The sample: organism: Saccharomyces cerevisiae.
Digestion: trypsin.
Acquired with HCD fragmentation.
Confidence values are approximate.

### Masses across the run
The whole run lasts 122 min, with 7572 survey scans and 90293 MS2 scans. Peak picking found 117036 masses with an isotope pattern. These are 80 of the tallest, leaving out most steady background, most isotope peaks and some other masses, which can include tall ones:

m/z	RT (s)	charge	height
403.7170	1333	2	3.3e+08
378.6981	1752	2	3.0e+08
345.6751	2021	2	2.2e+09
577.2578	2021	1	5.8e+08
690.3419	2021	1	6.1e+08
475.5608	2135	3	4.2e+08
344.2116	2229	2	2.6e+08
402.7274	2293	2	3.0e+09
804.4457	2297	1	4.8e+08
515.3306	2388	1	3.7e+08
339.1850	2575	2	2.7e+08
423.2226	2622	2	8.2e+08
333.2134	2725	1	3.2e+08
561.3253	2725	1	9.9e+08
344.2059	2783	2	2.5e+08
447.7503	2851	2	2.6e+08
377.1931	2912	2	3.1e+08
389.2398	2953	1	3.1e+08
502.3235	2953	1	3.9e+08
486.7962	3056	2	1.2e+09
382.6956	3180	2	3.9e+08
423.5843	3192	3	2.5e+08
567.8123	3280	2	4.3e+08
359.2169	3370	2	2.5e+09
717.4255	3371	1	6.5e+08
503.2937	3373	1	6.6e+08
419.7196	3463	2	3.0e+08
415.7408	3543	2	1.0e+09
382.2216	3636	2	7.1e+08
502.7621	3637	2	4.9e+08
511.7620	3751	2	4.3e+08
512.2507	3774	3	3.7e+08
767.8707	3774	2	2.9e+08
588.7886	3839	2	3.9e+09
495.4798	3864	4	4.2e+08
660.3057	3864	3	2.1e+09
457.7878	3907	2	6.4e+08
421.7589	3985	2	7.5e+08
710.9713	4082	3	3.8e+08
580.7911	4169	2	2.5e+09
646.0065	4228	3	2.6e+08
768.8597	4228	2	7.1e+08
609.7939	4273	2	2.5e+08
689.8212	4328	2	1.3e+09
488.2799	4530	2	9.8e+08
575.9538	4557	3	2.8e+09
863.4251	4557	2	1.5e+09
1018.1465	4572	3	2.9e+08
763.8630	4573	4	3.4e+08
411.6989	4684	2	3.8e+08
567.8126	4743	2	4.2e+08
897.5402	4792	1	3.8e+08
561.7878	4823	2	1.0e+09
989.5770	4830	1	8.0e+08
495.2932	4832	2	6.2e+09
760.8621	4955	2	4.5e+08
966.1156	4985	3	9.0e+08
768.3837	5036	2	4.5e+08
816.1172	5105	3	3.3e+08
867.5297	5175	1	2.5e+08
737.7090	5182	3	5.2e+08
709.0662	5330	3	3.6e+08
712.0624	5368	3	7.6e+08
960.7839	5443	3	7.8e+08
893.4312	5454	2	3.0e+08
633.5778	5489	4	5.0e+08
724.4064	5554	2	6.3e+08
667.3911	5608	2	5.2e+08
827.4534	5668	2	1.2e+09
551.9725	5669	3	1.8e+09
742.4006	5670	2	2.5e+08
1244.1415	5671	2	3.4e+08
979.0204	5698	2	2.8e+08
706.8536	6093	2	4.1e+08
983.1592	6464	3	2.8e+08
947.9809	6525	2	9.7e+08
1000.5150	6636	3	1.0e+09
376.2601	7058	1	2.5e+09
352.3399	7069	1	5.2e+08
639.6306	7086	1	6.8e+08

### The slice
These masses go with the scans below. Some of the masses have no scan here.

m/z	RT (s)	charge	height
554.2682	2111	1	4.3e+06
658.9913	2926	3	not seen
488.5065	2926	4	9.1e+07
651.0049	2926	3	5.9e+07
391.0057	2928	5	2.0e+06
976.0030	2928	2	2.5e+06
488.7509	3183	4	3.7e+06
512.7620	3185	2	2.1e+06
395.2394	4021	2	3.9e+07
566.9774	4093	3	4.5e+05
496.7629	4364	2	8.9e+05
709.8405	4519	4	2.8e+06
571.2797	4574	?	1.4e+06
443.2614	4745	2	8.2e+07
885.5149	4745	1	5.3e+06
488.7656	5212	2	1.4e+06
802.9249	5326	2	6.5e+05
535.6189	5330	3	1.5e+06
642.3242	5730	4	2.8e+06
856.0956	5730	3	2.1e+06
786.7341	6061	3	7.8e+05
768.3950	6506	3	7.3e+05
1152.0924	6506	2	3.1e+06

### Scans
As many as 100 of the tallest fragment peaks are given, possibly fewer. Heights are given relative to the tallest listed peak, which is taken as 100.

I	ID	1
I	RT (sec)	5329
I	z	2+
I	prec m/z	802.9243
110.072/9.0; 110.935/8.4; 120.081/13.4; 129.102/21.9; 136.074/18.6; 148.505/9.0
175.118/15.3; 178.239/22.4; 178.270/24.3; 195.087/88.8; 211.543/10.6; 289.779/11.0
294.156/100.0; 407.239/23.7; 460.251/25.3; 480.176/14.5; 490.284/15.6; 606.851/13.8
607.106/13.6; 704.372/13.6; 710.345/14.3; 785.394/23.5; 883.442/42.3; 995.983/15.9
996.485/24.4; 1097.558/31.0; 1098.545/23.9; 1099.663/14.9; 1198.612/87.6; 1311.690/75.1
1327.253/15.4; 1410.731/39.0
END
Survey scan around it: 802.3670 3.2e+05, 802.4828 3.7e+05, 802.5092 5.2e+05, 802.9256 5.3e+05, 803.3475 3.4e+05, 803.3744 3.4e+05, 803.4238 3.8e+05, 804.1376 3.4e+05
Peptide call: GHVITTIFFEPSTR
Assignment confidence: 0.99
Assigned peaks: 294.156 -> b3; 195.087 -> b2; 1198.612 -> y10; 1311.690 -> y11; 1097.558 -> y9; 460.251 -> y4; 407.239 -> b4; 490.284 -> b5-H2O; 175.118 -> y1; 120.081 -> imm(F); 110.072 -> imm(H)

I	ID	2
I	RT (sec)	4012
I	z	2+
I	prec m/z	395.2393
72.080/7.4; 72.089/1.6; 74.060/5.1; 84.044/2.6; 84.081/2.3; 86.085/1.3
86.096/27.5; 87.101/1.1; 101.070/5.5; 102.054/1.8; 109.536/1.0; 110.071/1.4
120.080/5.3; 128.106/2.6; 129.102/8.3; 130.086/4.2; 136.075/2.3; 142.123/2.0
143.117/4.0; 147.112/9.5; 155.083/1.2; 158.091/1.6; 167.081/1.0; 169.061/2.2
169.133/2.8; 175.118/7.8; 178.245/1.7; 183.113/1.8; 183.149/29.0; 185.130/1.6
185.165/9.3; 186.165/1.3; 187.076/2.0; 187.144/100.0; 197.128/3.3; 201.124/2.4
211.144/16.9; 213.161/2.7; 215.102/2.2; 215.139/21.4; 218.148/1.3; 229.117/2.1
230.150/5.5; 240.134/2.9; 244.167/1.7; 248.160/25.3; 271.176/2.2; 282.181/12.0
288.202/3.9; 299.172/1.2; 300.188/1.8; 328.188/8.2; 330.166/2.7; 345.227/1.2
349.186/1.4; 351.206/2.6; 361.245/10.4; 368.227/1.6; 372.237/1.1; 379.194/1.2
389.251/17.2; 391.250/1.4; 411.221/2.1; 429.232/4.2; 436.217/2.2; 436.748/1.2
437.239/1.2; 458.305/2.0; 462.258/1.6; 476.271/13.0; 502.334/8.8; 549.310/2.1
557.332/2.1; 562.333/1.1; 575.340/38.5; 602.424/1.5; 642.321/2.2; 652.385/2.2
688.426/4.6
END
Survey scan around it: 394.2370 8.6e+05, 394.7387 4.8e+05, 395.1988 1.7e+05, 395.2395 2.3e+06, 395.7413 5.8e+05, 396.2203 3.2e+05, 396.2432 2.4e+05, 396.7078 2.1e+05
Peptide call: no peptide assigned

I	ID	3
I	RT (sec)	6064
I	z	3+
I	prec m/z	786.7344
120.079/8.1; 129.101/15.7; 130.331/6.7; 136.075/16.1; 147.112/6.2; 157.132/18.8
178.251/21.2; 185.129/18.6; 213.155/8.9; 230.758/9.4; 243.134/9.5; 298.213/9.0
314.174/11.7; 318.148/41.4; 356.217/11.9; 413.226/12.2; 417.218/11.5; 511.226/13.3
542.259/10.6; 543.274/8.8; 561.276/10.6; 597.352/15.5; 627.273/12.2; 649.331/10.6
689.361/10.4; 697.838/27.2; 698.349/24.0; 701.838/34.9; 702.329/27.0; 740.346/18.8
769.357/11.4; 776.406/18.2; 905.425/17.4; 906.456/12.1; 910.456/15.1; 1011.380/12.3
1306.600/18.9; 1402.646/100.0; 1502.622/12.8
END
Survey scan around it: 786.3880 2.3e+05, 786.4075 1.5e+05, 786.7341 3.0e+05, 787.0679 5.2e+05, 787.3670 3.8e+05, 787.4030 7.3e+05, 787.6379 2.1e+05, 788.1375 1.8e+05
Peptide call: LAIELGIM(+15.99)VPGEDVESYIHEK
Assignment confidence: 0.90
Assigned peaks: 1402.646 -> y12; 318.148 -> int(GIM(+15.99)); 701.838 -> y12++; 157.132 -> a2; 185.129 -> b2; 776.406 -> y6; 905.425 -> y7; 136.075 -> imm(Y); 129.101 -> y1-H2O; 597.352 -> b6; 356.217 -> int(IEL); 417.218 -> int(GIM(+15.99)V); 689.361 -> y5; 298.213 -> b3; 147.112 -> y1

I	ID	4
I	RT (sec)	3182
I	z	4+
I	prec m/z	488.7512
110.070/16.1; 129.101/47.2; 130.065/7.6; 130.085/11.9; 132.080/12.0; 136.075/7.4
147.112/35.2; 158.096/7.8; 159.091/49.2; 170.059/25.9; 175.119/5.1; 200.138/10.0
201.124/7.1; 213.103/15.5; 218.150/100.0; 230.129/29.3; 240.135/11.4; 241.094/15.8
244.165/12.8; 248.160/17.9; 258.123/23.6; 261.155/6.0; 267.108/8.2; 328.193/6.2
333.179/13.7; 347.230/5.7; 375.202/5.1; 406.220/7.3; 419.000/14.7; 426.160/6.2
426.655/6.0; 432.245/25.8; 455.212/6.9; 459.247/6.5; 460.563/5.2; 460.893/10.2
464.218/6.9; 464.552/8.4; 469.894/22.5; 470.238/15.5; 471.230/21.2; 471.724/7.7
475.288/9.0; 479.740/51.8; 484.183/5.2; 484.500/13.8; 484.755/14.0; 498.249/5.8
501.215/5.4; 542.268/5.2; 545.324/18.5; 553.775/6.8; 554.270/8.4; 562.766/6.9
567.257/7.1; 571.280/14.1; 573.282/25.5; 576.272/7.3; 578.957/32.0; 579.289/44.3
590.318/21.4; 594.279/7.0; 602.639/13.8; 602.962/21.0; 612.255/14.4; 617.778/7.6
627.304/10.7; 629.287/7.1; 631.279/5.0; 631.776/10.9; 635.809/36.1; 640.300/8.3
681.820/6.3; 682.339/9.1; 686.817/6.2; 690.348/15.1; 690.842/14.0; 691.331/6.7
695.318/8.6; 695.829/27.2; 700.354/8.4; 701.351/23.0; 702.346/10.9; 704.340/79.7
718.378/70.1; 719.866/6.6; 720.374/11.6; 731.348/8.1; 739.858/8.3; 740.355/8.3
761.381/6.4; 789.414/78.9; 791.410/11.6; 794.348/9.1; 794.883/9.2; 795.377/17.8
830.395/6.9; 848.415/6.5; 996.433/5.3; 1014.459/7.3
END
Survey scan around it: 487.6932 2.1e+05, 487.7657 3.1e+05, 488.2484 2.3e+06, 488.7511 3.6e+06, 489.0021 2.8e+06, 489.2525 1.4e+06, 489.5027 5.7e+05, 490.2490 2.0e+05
Peptide call: KQEQDQIRN(+0.98)EHIVDAK
Assignment confidence: 0.90
Other contenders: KQEQDQ(+0.98)IRNEHIVDAK [0.10]
The fragments leave the site open.
Assigned peaks, assuming the first: 218.150 -> y2; 704.340 -> b11++; 129.101 -> y1-H2O; 579.289 -> b14+++ iso1; 635.809 -> b10++; 147.112 -> y1; 578.957 -> b14+++; 695.829 -> b11-NH3++; 432.245 -> y4; 469.894 -> b11+++; 545.324 -> y5; 110.070 -> imm(H); 612.255 -> b5-NH3; 571.280 -> b9++; 484.755 -> precursor-NH3++++ iso1; 484.500 -> precursor-NH3++++; 602.639 -> b15+++; 333.179 -> y3; 130.085 -> y1-NH3; 240.135 -> b2-NH3; 627.304 -> b10-NH3++; 200.138 -> y2-H2O; 695.318 -> b11-H2O++; 406.220 -> y7++; 629.287 -> b5; 201.124 -> y2-NH3; 455.212 -> y8-NH3++; 562.766 -> b9-NH3++; 719.866 -> y12++; 848.415 -> y14++

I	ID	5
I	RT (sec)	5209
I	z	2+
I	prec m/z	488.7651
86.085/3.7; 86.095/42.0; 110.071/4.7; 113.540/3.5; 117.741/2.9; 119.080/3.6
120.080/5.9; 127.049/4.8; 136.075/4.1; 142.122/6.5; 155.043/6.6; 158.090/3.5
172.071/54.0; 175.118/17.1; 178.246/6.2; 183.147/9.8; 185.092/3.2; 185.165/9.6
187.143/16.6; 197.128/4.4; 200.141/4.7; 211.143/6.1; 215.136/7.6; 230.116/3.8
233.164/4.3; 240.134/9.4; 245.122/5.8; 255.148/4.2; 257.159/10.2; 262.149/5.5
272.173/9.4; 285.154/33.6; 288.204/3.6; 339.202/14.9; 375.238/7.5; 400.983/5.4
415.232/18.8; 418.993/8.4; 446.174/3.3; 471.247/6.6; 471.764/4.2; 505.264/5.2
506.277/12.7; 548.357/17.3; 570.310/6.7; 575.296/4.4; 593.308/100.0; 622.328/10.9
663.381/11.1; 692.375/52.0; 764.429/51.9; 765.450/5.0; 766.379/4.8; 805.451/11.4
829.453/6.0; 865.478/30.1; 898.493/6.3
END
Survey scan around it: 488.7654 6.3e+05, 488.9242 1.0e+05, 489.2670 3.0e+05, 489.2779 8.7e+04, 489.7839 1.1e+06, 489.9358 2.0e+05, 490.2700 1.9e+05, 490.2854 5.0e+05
Peptide call: GNLVSMLSR
Assignment confidence: 0.99
Assigned peaks: 593.308 -> y5; 172.071 -> b2; 692.375 -> y6; 86.095 -> imm(L/I); 285.154 -> b3; 175.118 -> y1; 506.277 -> y4; 805.451 -> y7; 257.159 -> a3; 375.238 -> y3; 471.247 -> b5; 155.043 -> b2-NH3; 245.122 -> y2-NH3; 262.149 -> y2; 575.296 -> y5-H2O; 158.090 -> y1-NH3

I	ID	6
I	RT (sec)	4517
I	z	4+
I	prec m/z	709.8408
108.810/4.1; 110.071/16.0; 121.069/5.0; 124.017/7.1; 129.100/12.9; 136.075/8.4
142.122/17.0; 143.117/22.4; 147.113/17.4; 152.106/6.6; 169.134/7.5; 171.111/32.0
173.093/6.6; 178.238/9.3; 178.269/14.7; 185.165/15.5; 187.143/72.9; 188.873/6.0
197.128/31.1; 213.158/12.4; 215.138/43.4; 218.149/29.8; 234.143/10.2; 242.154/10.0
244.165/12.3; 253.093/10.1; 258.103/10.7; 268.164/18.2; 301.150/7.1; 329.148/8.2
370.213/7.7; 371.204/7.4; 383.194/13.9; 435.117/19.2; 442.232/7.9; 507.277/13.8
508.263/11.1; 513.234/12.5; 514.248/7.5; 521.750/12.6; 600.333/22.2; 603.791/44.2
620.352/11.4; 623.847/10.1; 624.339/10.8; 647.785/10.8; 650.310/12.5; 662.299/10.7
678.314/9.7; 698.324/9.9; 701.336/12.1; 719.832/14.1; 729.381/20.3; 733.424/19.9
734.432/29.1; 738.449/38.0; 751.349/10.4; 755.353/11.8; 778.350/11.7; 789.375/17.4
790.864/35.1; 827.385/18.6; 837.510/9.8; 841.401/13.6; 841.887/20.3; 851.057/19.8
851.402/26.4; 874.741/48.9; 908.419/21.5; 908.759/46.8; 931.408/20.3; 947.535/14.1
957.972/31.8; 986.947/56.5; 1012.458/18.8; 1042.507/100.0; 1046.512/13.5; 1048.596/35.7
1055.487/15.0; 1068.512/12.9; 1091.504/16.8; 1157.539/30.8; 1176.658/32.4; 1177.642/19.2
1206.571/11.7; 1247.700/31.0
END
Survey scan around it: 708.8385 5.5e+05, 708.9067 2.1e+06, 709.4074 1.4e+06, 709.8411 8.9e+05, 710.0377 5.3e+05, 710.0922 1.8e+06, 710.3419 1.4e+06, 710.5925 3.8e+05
Peptide call: ITAADALAHPYSAPYHDPTDEPVADAK
Assignment confidence: 0.90
Assigned peaks: 1042.507 -> y10; 187.143 -> a2; 986.947 -> y18++; 874.741 -> y25+++; 908.759 -> y26+++ iso1; 215.138 -> b2; 197.128 -> b2-H2O; 1157.539 -> y11; 218.149 -> y2; 600.333 -> y6; 908.419 -> y26+++; 729.381 -> y7; 851.057 -> y24+++; 827.385 -> y23+++; 268.164 -> b3-H2O; 147.113 -> y1; 110.071 -> imm(H); 1055.487 -> y19++; 383.194 -> int(PVAD); 129.100 -> y1-H2O; 521.750 -> y10++; 513.234 -> y10-NH3++; 136.075 -> imm(Y); 329.148 -> int(AADA)

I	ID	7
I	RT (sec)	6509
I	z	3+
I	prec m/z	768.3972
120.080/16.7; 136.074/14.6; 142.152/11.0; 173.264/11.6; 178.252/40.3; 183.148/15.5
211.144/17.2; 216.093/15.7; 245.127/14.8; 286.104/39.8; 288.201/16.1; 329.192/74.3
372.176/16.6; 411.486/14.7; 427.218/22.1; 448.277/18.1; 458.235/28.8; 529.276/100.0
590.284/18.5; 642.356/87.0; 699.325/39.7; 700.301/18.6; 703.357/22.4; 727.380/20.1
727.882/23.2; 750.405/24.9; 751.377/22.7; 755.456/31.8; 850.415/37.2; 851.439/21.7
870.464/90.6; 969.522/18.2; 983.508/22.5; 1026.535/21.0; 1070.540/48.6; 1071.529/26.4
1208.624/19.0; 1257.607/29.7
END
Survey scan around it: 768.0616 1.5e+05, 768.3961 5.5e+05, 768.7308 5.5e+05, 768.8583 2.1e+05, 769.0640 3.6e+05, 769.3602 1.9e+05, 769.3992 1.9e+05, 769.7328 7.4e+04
Peptide call: LALEEFFPVGC[+71.0371]GVDIIAEPGR
Assignment confidence: 0.90
Assigned peaks: 529.276 -> y5; 870.464 -> y8; 642.356 -> y6; 329.192 -> y3; 1257.607 -> y12; 458.235 -> y4; 727.882 -> y14++ iso1; 703.357 -> b6; 427.218 -> y8-NH3++; 727.380 -> y14++; 969.522 -> y9; 120.080 -> imm(F); 372.176 -> int(LEE); 245.127 -> int(FP)

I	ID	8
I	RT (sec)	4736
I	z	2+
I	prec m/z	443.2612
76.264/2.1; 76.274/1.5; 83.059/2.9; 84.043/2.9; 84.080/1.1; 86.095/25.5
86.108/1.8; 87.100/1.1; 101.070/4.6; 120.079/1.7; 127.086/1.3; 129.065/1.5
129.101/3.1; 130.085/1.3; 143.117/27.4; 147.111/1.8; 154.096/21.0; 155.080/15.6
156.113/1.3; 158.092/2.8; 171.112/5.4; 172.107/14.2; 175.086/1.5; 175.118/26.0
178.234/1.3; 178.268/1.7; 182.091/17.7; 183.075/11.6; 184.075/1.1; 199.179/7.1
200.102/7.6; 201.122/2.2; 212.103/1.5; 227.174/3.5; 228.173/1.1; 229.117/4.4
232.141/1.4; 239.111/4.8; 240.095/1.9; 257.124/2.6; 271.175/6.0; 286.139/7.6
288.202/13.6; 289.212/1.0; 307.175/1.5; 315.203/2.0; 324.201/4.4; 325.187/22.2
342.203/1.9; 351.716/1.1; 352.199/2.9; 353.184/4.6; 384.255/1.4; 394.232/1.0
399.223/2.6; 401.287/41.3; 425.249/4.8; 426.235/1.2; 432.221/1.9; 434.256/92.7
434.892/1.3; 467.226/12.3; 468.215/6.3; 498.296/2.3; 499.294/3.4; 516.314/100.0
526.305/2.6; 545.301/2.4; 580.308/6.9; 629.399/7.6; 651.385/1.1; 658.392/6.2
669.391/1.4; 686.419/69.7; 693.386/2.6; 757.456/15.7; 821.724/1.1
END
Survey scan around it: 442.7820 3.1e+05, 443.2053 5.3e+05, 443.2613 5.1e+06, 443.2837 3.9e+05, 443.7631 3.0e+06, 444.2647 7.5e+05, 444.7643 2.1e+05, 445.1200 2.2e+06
Peptide call: QAGIDLLR
Assignment confidence: 0.99
Assigned peaks: 516.314 -> y4; 434.256 -> precursor-H2O++; 686.419 -> y6; 401.287 -> y3; 143.117 -> int(GI-CO); 175.118 -> y1; 86.095 -> imm(L/I); 182.091 -> b2-H2O; 757.456 -> y7; 172.107 -> a2; 288.202 -> y2; 467.226 -> b5-H2O; 183.075 -> b2-NH3; 629.399 -> y5; 286.139 -> int(GID); 200.102 -> b2; 199.179 -> int(LL-CO); 580.308 -> b6-H2O; 271.175 -> y2-NH3; 171.112 -> int(GI); 239.111 -> b3-H2O; 353.184 -> b4-NH3; 101.070 -> a1; 229.117 -> int(ID); 227.174 -> int(LL); 84.043 -> imm(Q-NH3); 352.199 -> b4-H2O; 158.092 -> y1-NH3; 257.124 -> b3; 693.386 -> b7-H2O; 399.223 -> int(GIDL); 201.122 -> int(ID-CO); 315.203 -> y5++; 240.095 -> b3-NH3; 342.203 -> int(IDL); 129.065 -> int(AG); 669.391 -> y6-NH3; 87.100 -> imm(L/I) iso1

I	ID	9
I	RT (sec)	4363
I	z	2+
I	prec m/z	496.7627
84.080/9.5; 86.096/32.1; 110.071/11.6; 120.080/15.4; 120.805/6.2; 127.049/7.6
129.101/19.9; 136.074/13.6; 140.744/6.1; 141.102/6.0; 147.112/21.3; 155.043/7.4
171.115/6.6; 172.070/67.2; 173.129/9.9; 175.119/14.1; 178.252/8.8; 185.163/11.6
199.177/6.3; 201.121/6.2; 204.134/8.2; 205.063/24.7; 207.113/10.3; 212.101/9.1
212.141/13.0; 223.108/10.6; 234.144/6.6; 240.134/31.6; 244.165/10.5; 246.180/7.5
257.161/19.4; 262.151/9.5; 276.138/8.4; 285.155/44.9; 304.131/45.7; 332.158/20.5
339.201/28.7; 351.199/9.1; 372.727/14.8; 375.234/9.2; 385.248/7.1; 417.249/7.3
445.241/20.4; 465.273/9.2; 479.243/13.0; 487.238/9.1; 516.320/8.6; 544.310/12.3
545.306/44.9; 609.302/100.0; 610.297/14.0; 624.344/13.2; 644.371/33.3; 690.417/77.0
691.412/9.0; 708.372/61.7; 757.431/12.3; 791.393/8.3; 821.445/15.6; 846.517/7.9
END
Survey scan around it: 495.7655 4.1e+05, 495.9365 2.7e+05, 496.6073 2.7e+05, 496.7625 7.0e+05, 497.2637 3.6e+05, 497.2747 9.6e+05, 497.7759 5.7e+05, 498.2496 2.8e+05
Relative to scan 5, the neutral mass is about 16.00 Da heavier. The peaks in common include that scan's b2, b3, y1, y2 and y3. Moved by the same mass: that scan's y5 to 609.302, y6 to 708.372, y7 to 821.445.
Peptide call: GNLVSM(+15.99)LSR
Assignment confidence: 0.99
Assigned peaks: 609.302 -> y5; 172.070 -> b2; 708.372 -> y6; 285.155 -> b3; 545.306 -> y5-CH4SO; 644.371 -> y6-CH4SO; 86.096 -> imm(L/I); 257.161 -> a3; 821.445 -> y7; 175.119 -> y1; 262.151 -> y2; 375.234 -> y3; 155.043 -> b2-NH3

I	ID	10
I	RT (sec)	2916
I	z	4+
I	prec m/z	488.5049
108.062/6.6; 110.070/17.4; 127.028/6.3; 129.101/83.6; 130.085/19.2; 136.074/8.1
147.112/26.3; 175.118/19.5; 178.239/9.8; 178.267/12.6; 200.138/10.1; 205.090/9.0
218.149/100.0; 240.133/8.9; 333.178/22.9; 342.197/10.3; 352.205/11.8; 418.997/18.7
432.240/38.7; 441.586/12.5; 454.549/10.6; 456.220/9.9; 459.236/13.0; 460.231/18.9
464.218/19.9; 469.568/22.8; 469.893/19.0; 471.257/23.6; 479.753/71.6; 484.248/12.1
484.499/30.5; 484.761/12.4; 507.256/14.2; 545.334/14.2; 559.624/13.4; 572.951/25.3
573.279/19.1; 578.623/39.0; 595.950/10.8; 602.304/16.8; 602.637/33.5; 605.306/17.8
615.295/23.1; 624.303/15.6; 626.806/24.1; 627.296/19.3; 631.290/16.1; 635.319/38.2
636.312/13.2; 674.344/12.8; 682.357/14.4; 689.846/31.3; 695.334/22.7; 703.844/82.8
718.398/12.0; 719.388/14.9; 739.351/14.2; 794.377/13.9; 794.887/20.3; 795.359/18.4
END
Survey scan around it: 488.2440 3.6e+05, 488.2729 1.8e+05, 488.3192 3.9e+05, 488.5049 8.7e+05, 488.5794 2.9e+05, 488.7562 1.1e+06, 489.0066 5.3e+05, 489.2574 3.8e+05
Against scan 4, this peptide measures about 0.99 Da lighter. The peaks in common include scan 4's y1, y2, y3, y4 and y5. Shifted by that mass, divided by the ion's charge: that scan's b10++ to 635.319, b11++ to 703.844, b11+++ to 469.568, b14+++ to 578.623, b15+++ to 602.304.
Peptide call: KQEQDQIRNEHIVDAK
Assignment confidence: 0.99
Assigned peaks: 218.149 -> y2; 129.101 -> y1-H2O; 703.844 -> b11++; 578.623 -> b14+++; 432.240 -> y4; 635.319 -> b10++; 602.637 -> b15+++ iso1; 147.112 -> y1; 626.806 -> b10-NH3++; 333.178 -> y3; 469.568 -> b11+++; 695.334 -> b11-NH3++; 130.085 -> y1-NH3; 110.070 -> imm(H); 602.304 -> b15+++; 719.388 -> y12++; 739.351 -> b6-H2O; 507.256 -> b12+++; 545.334 -> y5; 441.586 -> y11+++; 484.248 -> precursor-NH3++++; 200.138 -> y2-H2O; 240.133 -> b2-NH3

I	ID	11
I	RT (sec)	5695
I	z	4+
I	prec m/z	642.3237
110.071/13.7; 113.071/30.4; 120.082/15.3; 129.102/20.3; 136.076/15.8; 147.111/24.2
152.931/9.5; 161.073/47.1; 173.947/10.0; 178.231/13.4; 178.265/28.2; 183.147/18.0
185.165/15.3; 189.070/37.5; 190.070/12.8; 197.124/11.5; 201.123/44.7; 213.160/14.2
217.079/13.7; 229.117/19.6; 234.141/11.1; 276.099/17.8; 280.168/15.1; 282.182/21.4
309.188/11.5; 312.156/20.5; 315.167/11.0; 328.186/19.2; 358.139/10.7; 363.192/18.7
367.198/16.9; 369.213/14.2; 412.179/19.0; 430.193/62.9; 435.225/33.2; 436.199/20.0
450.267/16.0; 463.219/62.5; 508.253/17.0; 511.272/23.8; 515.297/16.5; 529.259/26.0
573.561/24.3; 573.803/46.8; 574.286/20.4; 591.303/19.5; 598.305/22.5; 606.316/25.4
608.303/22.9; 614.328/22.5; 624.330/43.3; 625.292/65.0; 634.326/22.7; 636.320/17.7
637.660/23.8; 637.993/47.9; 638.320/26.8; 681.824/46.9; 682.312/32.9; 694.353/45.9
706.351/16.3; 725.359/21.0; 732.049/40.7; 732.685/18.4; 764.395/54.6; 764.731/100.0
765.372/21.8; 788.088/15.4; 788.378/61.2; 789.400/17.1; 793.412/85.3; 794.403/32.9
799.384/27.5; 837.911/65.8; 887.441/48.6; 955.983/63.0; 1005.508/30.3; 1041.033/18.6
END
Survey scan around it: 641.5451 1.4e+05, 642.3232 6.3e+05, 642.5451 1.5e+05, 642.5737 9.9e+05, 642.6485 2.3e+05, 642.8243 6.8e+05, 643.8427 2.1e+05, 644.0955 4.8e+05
Peptide call: GMSPLAVHVVNVLGGREEDGWSEK
Assignment confidence: 0.99
Assigned peaks: 764.731 -> y21+++ iso1; 793.412 -> b8; 837.911 -> y15++; 955.983 -> y17++; 788.378 -> y14++; 764.395 -> y21+++; 887.441 -> y16++; 637.993 -> y17+++ iso1; 161.073 -> a2; 681.824 -> y12++; 694.353 -> y19+++; 732.049 -> y20+++; 189.070 -> b2; 1005.508 -> y18++; 147.111 -> y1; 637.660 -> y17+++; 282.182 -> int(PLA); 129.102 -> y1-H2O; 363.192 -> y3; 1041.033 -> y19++; 276.099 -> b3; 369.213 -> int(SPLA); 110.071 -> imm(H)

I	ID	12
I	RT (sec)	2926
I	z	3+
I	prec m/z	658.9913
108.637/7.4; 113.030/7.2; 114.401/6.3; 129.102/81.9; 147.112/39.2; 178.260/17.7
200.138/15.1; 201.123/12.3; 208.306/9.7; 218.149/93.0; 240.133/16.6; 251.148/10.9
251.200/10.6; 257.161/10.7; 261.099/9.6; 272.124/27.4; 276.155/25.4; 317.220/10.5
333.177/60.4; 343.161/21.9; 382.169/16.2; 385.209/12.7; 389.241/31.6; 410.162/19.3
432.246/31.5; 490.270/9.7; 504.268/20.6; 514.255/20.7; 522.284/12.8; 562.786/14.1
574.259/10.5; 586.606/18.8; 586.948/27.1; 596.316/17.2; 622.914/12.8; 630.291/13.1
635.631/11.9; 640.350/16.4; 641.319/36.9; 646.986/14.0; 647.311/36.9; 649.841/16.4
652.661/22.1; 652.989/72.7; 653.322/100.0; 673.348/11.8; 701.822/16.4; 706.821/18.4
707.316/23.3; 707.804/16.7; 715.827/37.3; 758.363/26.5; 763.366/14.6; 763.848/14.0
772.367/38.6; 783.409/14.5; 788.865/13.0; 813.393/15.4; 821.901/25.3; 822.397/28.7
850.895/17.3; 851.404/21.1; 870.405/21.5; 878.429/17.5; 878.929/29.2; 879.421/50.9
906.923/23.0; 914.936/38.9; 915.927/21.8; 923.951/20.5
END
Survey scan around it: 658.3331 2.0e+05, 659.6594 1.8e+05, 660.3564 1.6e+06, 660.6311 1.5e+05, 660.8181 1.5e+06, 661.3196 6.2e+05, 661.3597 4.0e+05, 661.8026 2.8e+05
Against scan 10, the neutral mass is about 23.96 Da heavier. Recurring here: that scan's y1, y2, y3 and y4. Shifted by that mass, divided by the ion's charge: scan 10's b11++ to 715.827.
Peptide call: KQEQDQIRNEHIVDAK with an aluminium ion in place of three protons (+23.958 Da) (unlocalised)
Assignment confidence: 0.90
Assigned peaks: 653.322 -> precursor-NH3+++; 218.149 -> y2; 129.102 -> y1-H2O; 652.989 -> precursor-H2O+++; 333.177 -> y3; 879.421 -> b14++; 147.112 -> y1; 914.936 -> b15++; 772.367 -> b12++; 715.827 -> b11++; 432.246 -> y4; 822.397 -> b13++ iso1; 821.901 -> b13++; 707.316 -> b11-NH3++; 870.405 -> b14-H2O++; 851.404 -> y14-NH3++; 923.951 -> y15++; 410.162 -> b3; 706.821 -> b11-H2O++; 850.895 -> y14-H2O++; 240.133 -> b2-NH3; 382.169 -> a3; 813.393 -> b13-NH3++; 200.138 -> y2-H2O; 763.366 -> b12-H2O++; 783.409 -> y13++; 763.848 -> b12-NH3++; 201.123 -> y2-NH3; 257.161 -> b2; 574.259 -> b9-NH3++; 261.099 -> b4-NH3++

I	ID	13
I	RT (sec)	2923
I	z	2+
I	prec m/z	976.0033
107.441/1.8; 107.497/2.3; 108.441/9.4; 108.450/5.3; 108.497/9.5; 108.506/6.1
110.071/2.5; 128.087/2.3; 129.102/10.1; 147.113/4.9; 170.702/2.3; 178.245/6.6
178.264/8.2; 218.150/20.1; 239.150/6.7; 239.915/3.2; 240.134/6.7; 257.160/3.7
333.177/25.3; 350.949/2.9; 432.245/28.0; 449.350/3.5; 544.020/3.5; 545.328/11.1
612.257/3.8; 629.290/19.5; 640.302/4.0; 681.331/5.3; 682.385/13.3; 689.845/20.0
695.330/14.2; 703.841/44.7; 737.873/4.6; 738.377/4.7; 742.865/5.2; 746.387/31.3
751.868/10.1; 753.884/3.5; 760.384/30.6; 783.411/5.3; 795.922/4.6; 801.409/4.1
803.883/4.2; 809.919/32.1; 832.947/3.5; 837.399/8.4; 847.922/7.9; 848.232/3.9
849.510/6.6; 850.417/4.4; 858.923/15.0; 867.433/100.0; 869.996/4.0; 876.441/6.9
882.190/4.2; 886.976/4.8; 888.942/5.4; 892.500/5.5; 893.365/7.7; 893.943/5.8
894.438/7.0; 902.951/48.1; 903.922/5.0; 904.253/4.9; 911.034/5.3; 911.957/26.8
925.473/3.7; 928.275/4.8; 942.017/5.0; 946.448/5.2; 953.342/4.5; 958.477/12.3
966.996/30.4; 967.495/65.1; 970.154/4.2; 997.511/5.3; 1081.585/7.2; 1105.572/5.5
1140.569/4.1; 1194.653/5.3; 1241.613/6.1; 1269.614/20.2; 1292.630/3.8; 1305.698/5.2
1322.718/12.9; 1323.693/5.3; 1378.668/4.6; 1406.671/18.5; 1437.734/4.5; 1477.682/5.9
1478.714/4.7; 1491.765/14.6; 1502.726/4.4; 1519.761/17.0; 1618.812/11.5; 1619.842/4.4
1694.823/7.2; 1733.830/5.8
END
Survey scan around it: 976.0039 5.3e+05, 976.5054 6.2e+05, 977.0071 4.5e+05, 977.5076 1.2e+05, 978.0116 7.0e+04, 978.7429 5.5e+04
The same neutral mass as scan 10, at another charge and at about the same time. The peaks in common include that scan's b11++, y1, y2, y3, y4 and y5.
Peptide call: KQEQDQIRNEHIVDAK
Assignment confidence: 0.99
Assigned peaks: 867.433 -> b14++; 967.495 -> precursor-NH3++; 902.951 -> b15++; 703.841 -> b11++; 809.919 -> b13++; 760.384 -> b12++; 966.996 -> precursor-H2O++; 432.245 -> y4; 911.957 -> y15++; 333.177 -> y3; 1269.614 -> b10; 218.150 -> y2; 629.290 -> b5; 1406.671 -> b11; 1519.761 -> b12; 858.923 -> b14-NH3++; 1491.765 -> a12; 695.330 -> b11-NH3++; 682.385 -> y6; 1322.718 -> y11; 1618.812 -> b13; 545.328 -> y5; 751.868 -> b12-NH3++; 129.102 -> y1-H2O; 847.922 -> y14++; 1694.823 -> y14; 1081.585 -> y9; 894.438 -> b15-NH3++; 239.150 -> b2-H2O; 240.134 -> b2-NH3; 1733.830 -> b14; 893.943 -> b15-H2O++; 1194.653 -> y10; 783.411 -> y13++; 1305.698 -> y11-NH3; 147.113 -> y1; 1437.734 -> y12; 1502.726 -> b12-NH3; 1140.569 -> b9; 801.409 -> b13-NH3++; 612.257 -> b5-NH3; 257.160 -> b2; 925.473 -> y8; 110.071 -> imm(H)

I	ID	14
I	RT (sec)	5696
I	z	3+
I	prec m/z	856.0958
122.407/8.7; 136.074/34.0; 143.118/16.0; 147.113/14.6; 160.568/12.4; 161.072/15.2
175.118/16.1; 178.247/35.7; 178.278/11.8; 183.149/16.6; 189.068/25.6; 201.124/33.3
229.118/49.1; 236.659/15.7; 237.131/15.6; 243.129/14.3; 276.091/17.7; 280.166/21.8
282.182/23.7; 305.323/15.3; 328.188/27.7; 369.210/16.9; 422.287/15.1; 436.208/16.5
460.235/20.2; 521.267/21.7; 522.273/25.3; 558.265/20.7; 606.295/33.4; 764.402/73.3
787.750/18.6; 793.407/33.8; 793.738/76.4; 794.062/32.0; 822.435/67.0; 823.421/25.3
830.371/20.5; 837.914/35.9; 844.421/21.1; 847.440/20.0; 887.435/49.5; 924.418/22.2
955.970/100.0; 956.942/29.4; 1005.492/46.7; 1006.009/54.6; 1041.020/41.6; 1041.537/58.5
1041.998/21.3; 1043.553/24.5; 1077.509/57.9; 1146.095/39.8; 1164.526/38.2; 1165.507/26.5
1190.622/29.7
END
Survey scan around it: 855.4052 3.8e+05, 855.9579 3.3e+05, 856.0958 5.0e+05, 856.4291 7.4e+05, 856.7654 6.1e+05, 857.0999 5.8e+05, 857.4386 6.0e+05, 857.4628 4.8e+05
The same neutral mass as scan 11, at another charge and at about the same time. The peaks in common include scan 11's b8, y1, y15++, y16++, y17++, y18++, y19++ and y21+++.
Peptide call: GMSPLAVHVVNVLGGREEDGWSEK
Assignment confidence: 0.90
Assigned peaks: 955.970 -> y17++; 764.402 -> y21+++; 887.435 -> y16++; 1005.492 -> y18++; 1041.020 -> y19++; 1146.095 -> y21++; 837.914 -> y15++; 793.407 -> b8; 606.295 -> y5; 189.068 -> b2; 282.182 -> int(PLA); 369.210 -> int(SPLA); 161.072 -> a2; 147.113 -> y1

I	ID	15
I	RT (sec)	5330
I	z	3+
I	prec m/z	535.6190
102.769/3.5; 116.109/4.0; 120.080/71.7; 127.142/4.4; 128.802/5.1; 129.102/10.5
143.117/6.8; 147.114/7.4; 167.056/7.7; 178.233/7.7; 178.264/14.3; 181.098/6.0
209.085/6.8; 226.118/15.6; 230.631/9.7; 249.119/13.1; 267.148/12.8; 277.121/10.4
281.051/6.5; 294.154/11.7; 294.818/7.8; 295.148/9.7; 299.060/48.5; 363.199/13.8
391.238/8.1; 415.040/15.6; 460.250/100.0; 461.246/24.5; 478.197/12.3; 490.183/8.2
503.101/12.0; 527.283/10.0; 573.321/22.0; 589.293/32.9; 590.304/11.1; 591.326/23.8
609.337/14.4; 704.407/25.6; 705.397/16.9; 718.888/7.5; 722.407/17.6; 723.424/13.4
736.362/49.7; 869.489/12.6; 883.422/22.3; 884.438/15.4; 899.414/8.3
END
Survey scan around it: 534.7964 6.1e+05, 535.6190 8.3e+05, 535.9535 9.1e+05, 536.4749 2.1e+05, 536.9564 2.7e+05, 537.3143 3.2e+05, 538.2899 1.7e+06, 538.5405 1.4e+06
Peptide call: GHVITTIFFEPSTR
Assignment confidence: 0.99
Assigned peaks: 460.250 -> y4; 120.080 -> imm(F); 736.362 -> y6; 589.293 -> y5; 704.407 -> b7-H2O; 591.326 -> b6-H2O; 883.422 -> y7; 722.407 -> b7; 609.337 -> b6; 363.199 -> y3; 869.489 -> b8; 294.154 -> b3; 295.148 -> y5++; 230.631 -> y4++

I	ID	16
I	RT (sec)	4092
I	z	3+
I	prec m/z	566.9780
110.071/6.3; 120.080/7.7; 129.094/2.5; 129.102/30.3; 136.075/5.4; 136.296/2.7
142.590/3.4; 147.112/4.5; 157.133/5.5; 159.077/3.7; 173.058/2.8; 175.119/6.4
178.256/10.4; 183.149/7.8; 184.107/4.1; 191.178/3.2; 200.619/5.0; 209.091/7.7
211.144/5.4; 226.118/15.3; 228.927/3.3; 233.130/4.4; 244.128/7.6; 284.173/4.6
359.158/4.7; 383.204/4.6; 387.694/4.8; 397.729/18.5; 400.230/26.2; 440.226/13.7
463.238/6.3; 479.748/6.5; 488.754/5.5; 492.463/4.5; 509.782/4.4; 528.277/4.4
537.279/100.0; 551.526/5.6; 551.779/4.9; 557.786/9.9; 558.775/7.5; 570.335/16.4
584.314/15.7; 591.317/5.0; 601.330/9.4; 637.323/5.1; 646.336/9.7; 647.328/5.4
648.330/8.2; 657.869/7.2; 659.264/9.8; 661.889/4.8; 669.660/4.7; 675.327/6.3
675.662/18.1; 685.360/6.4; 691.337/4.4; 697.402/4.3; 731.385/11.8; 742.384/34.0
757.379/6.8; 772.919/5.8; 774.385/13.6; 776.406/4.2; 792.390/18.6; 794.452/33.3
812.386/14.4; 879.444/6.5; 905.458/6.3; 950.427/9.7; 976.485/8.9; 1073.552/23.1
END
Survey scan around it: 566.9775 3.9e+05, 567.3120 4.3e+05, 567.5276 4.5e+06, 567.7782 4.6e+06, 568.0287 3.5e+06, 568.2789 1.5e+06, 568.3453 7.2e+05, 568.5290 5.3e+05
Peptide call: NKGEVYTIPLGGSVHK
Assignment confidence: 0.99
Assigned peaks: 794.452 -> y8; 129.102 -> y1-H2O; 792.390 -> b7; 397.729 -> y8++; 584.314 -> y6; 226.118 -> b2-NH3; 774.385 -> b7-H2O; 244.128 -> int(GSV); 110.071 -> imm(H); 905.458 -> b8; 136.075 -> imm(Y); 387.694 -> b7-H2O++; 284.173 -> y2; 147.112 -> y1; 691.337 -> b6; 528.277 -> b5; 697.402 -> y7; 142.590 -> y2++

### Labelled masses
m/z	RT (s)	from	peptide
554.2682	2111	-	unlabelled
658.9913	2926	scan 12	KQEQDQIRNEHIVDAK plus an aluminium ion in place of three protons (+23.958 Da), site not determined
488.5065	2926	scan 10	KQEQDQIRNEHIVDAK
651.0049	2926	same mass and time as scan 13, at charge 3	KQEQDQIRNEHIVDAK
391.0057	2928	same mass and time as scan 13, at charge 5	KQEQDQIRNEHIVDAK
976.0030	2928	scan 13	KQEQDQIRNEHIVDAK
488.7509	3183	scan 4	KQEQDQIRN(+0.98)EHIVDAK (site uncertain)
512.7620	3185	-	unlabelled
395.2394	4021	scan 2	unlabelled
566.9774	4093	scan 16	NKGEVYTIPLGGSVHK
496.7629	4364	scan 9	GNLVSM(+15.99)LSR
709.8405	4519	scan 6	ITAADALAHPYSAPYHDPTDEPVADAK
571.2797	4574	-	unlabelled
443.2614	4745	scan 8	QAGIDLLR
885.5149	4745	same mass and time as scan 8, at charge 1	QAGIDLLR
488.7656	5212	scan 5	GNLVSMLSR
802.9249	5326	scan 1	GHVITTIFFEPSTR
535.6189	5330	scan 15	GHVITTIFFEPSTR
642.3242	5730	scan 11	GMSPLAVHVVNVLGGREEDGWSEK
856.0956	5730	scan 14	GMSPLAVHVVNVLGGREEDGWSEK
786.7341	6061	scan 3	LAIELGIM(+15.99)VPGEDVESYIHEK
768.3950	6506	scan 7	LALEEFFPVGC[+71.0371]GVDIIAEPGR
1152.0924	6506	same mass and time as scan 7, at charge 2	LALEEFFPVGC[+71.0371]GVDIIAEPGR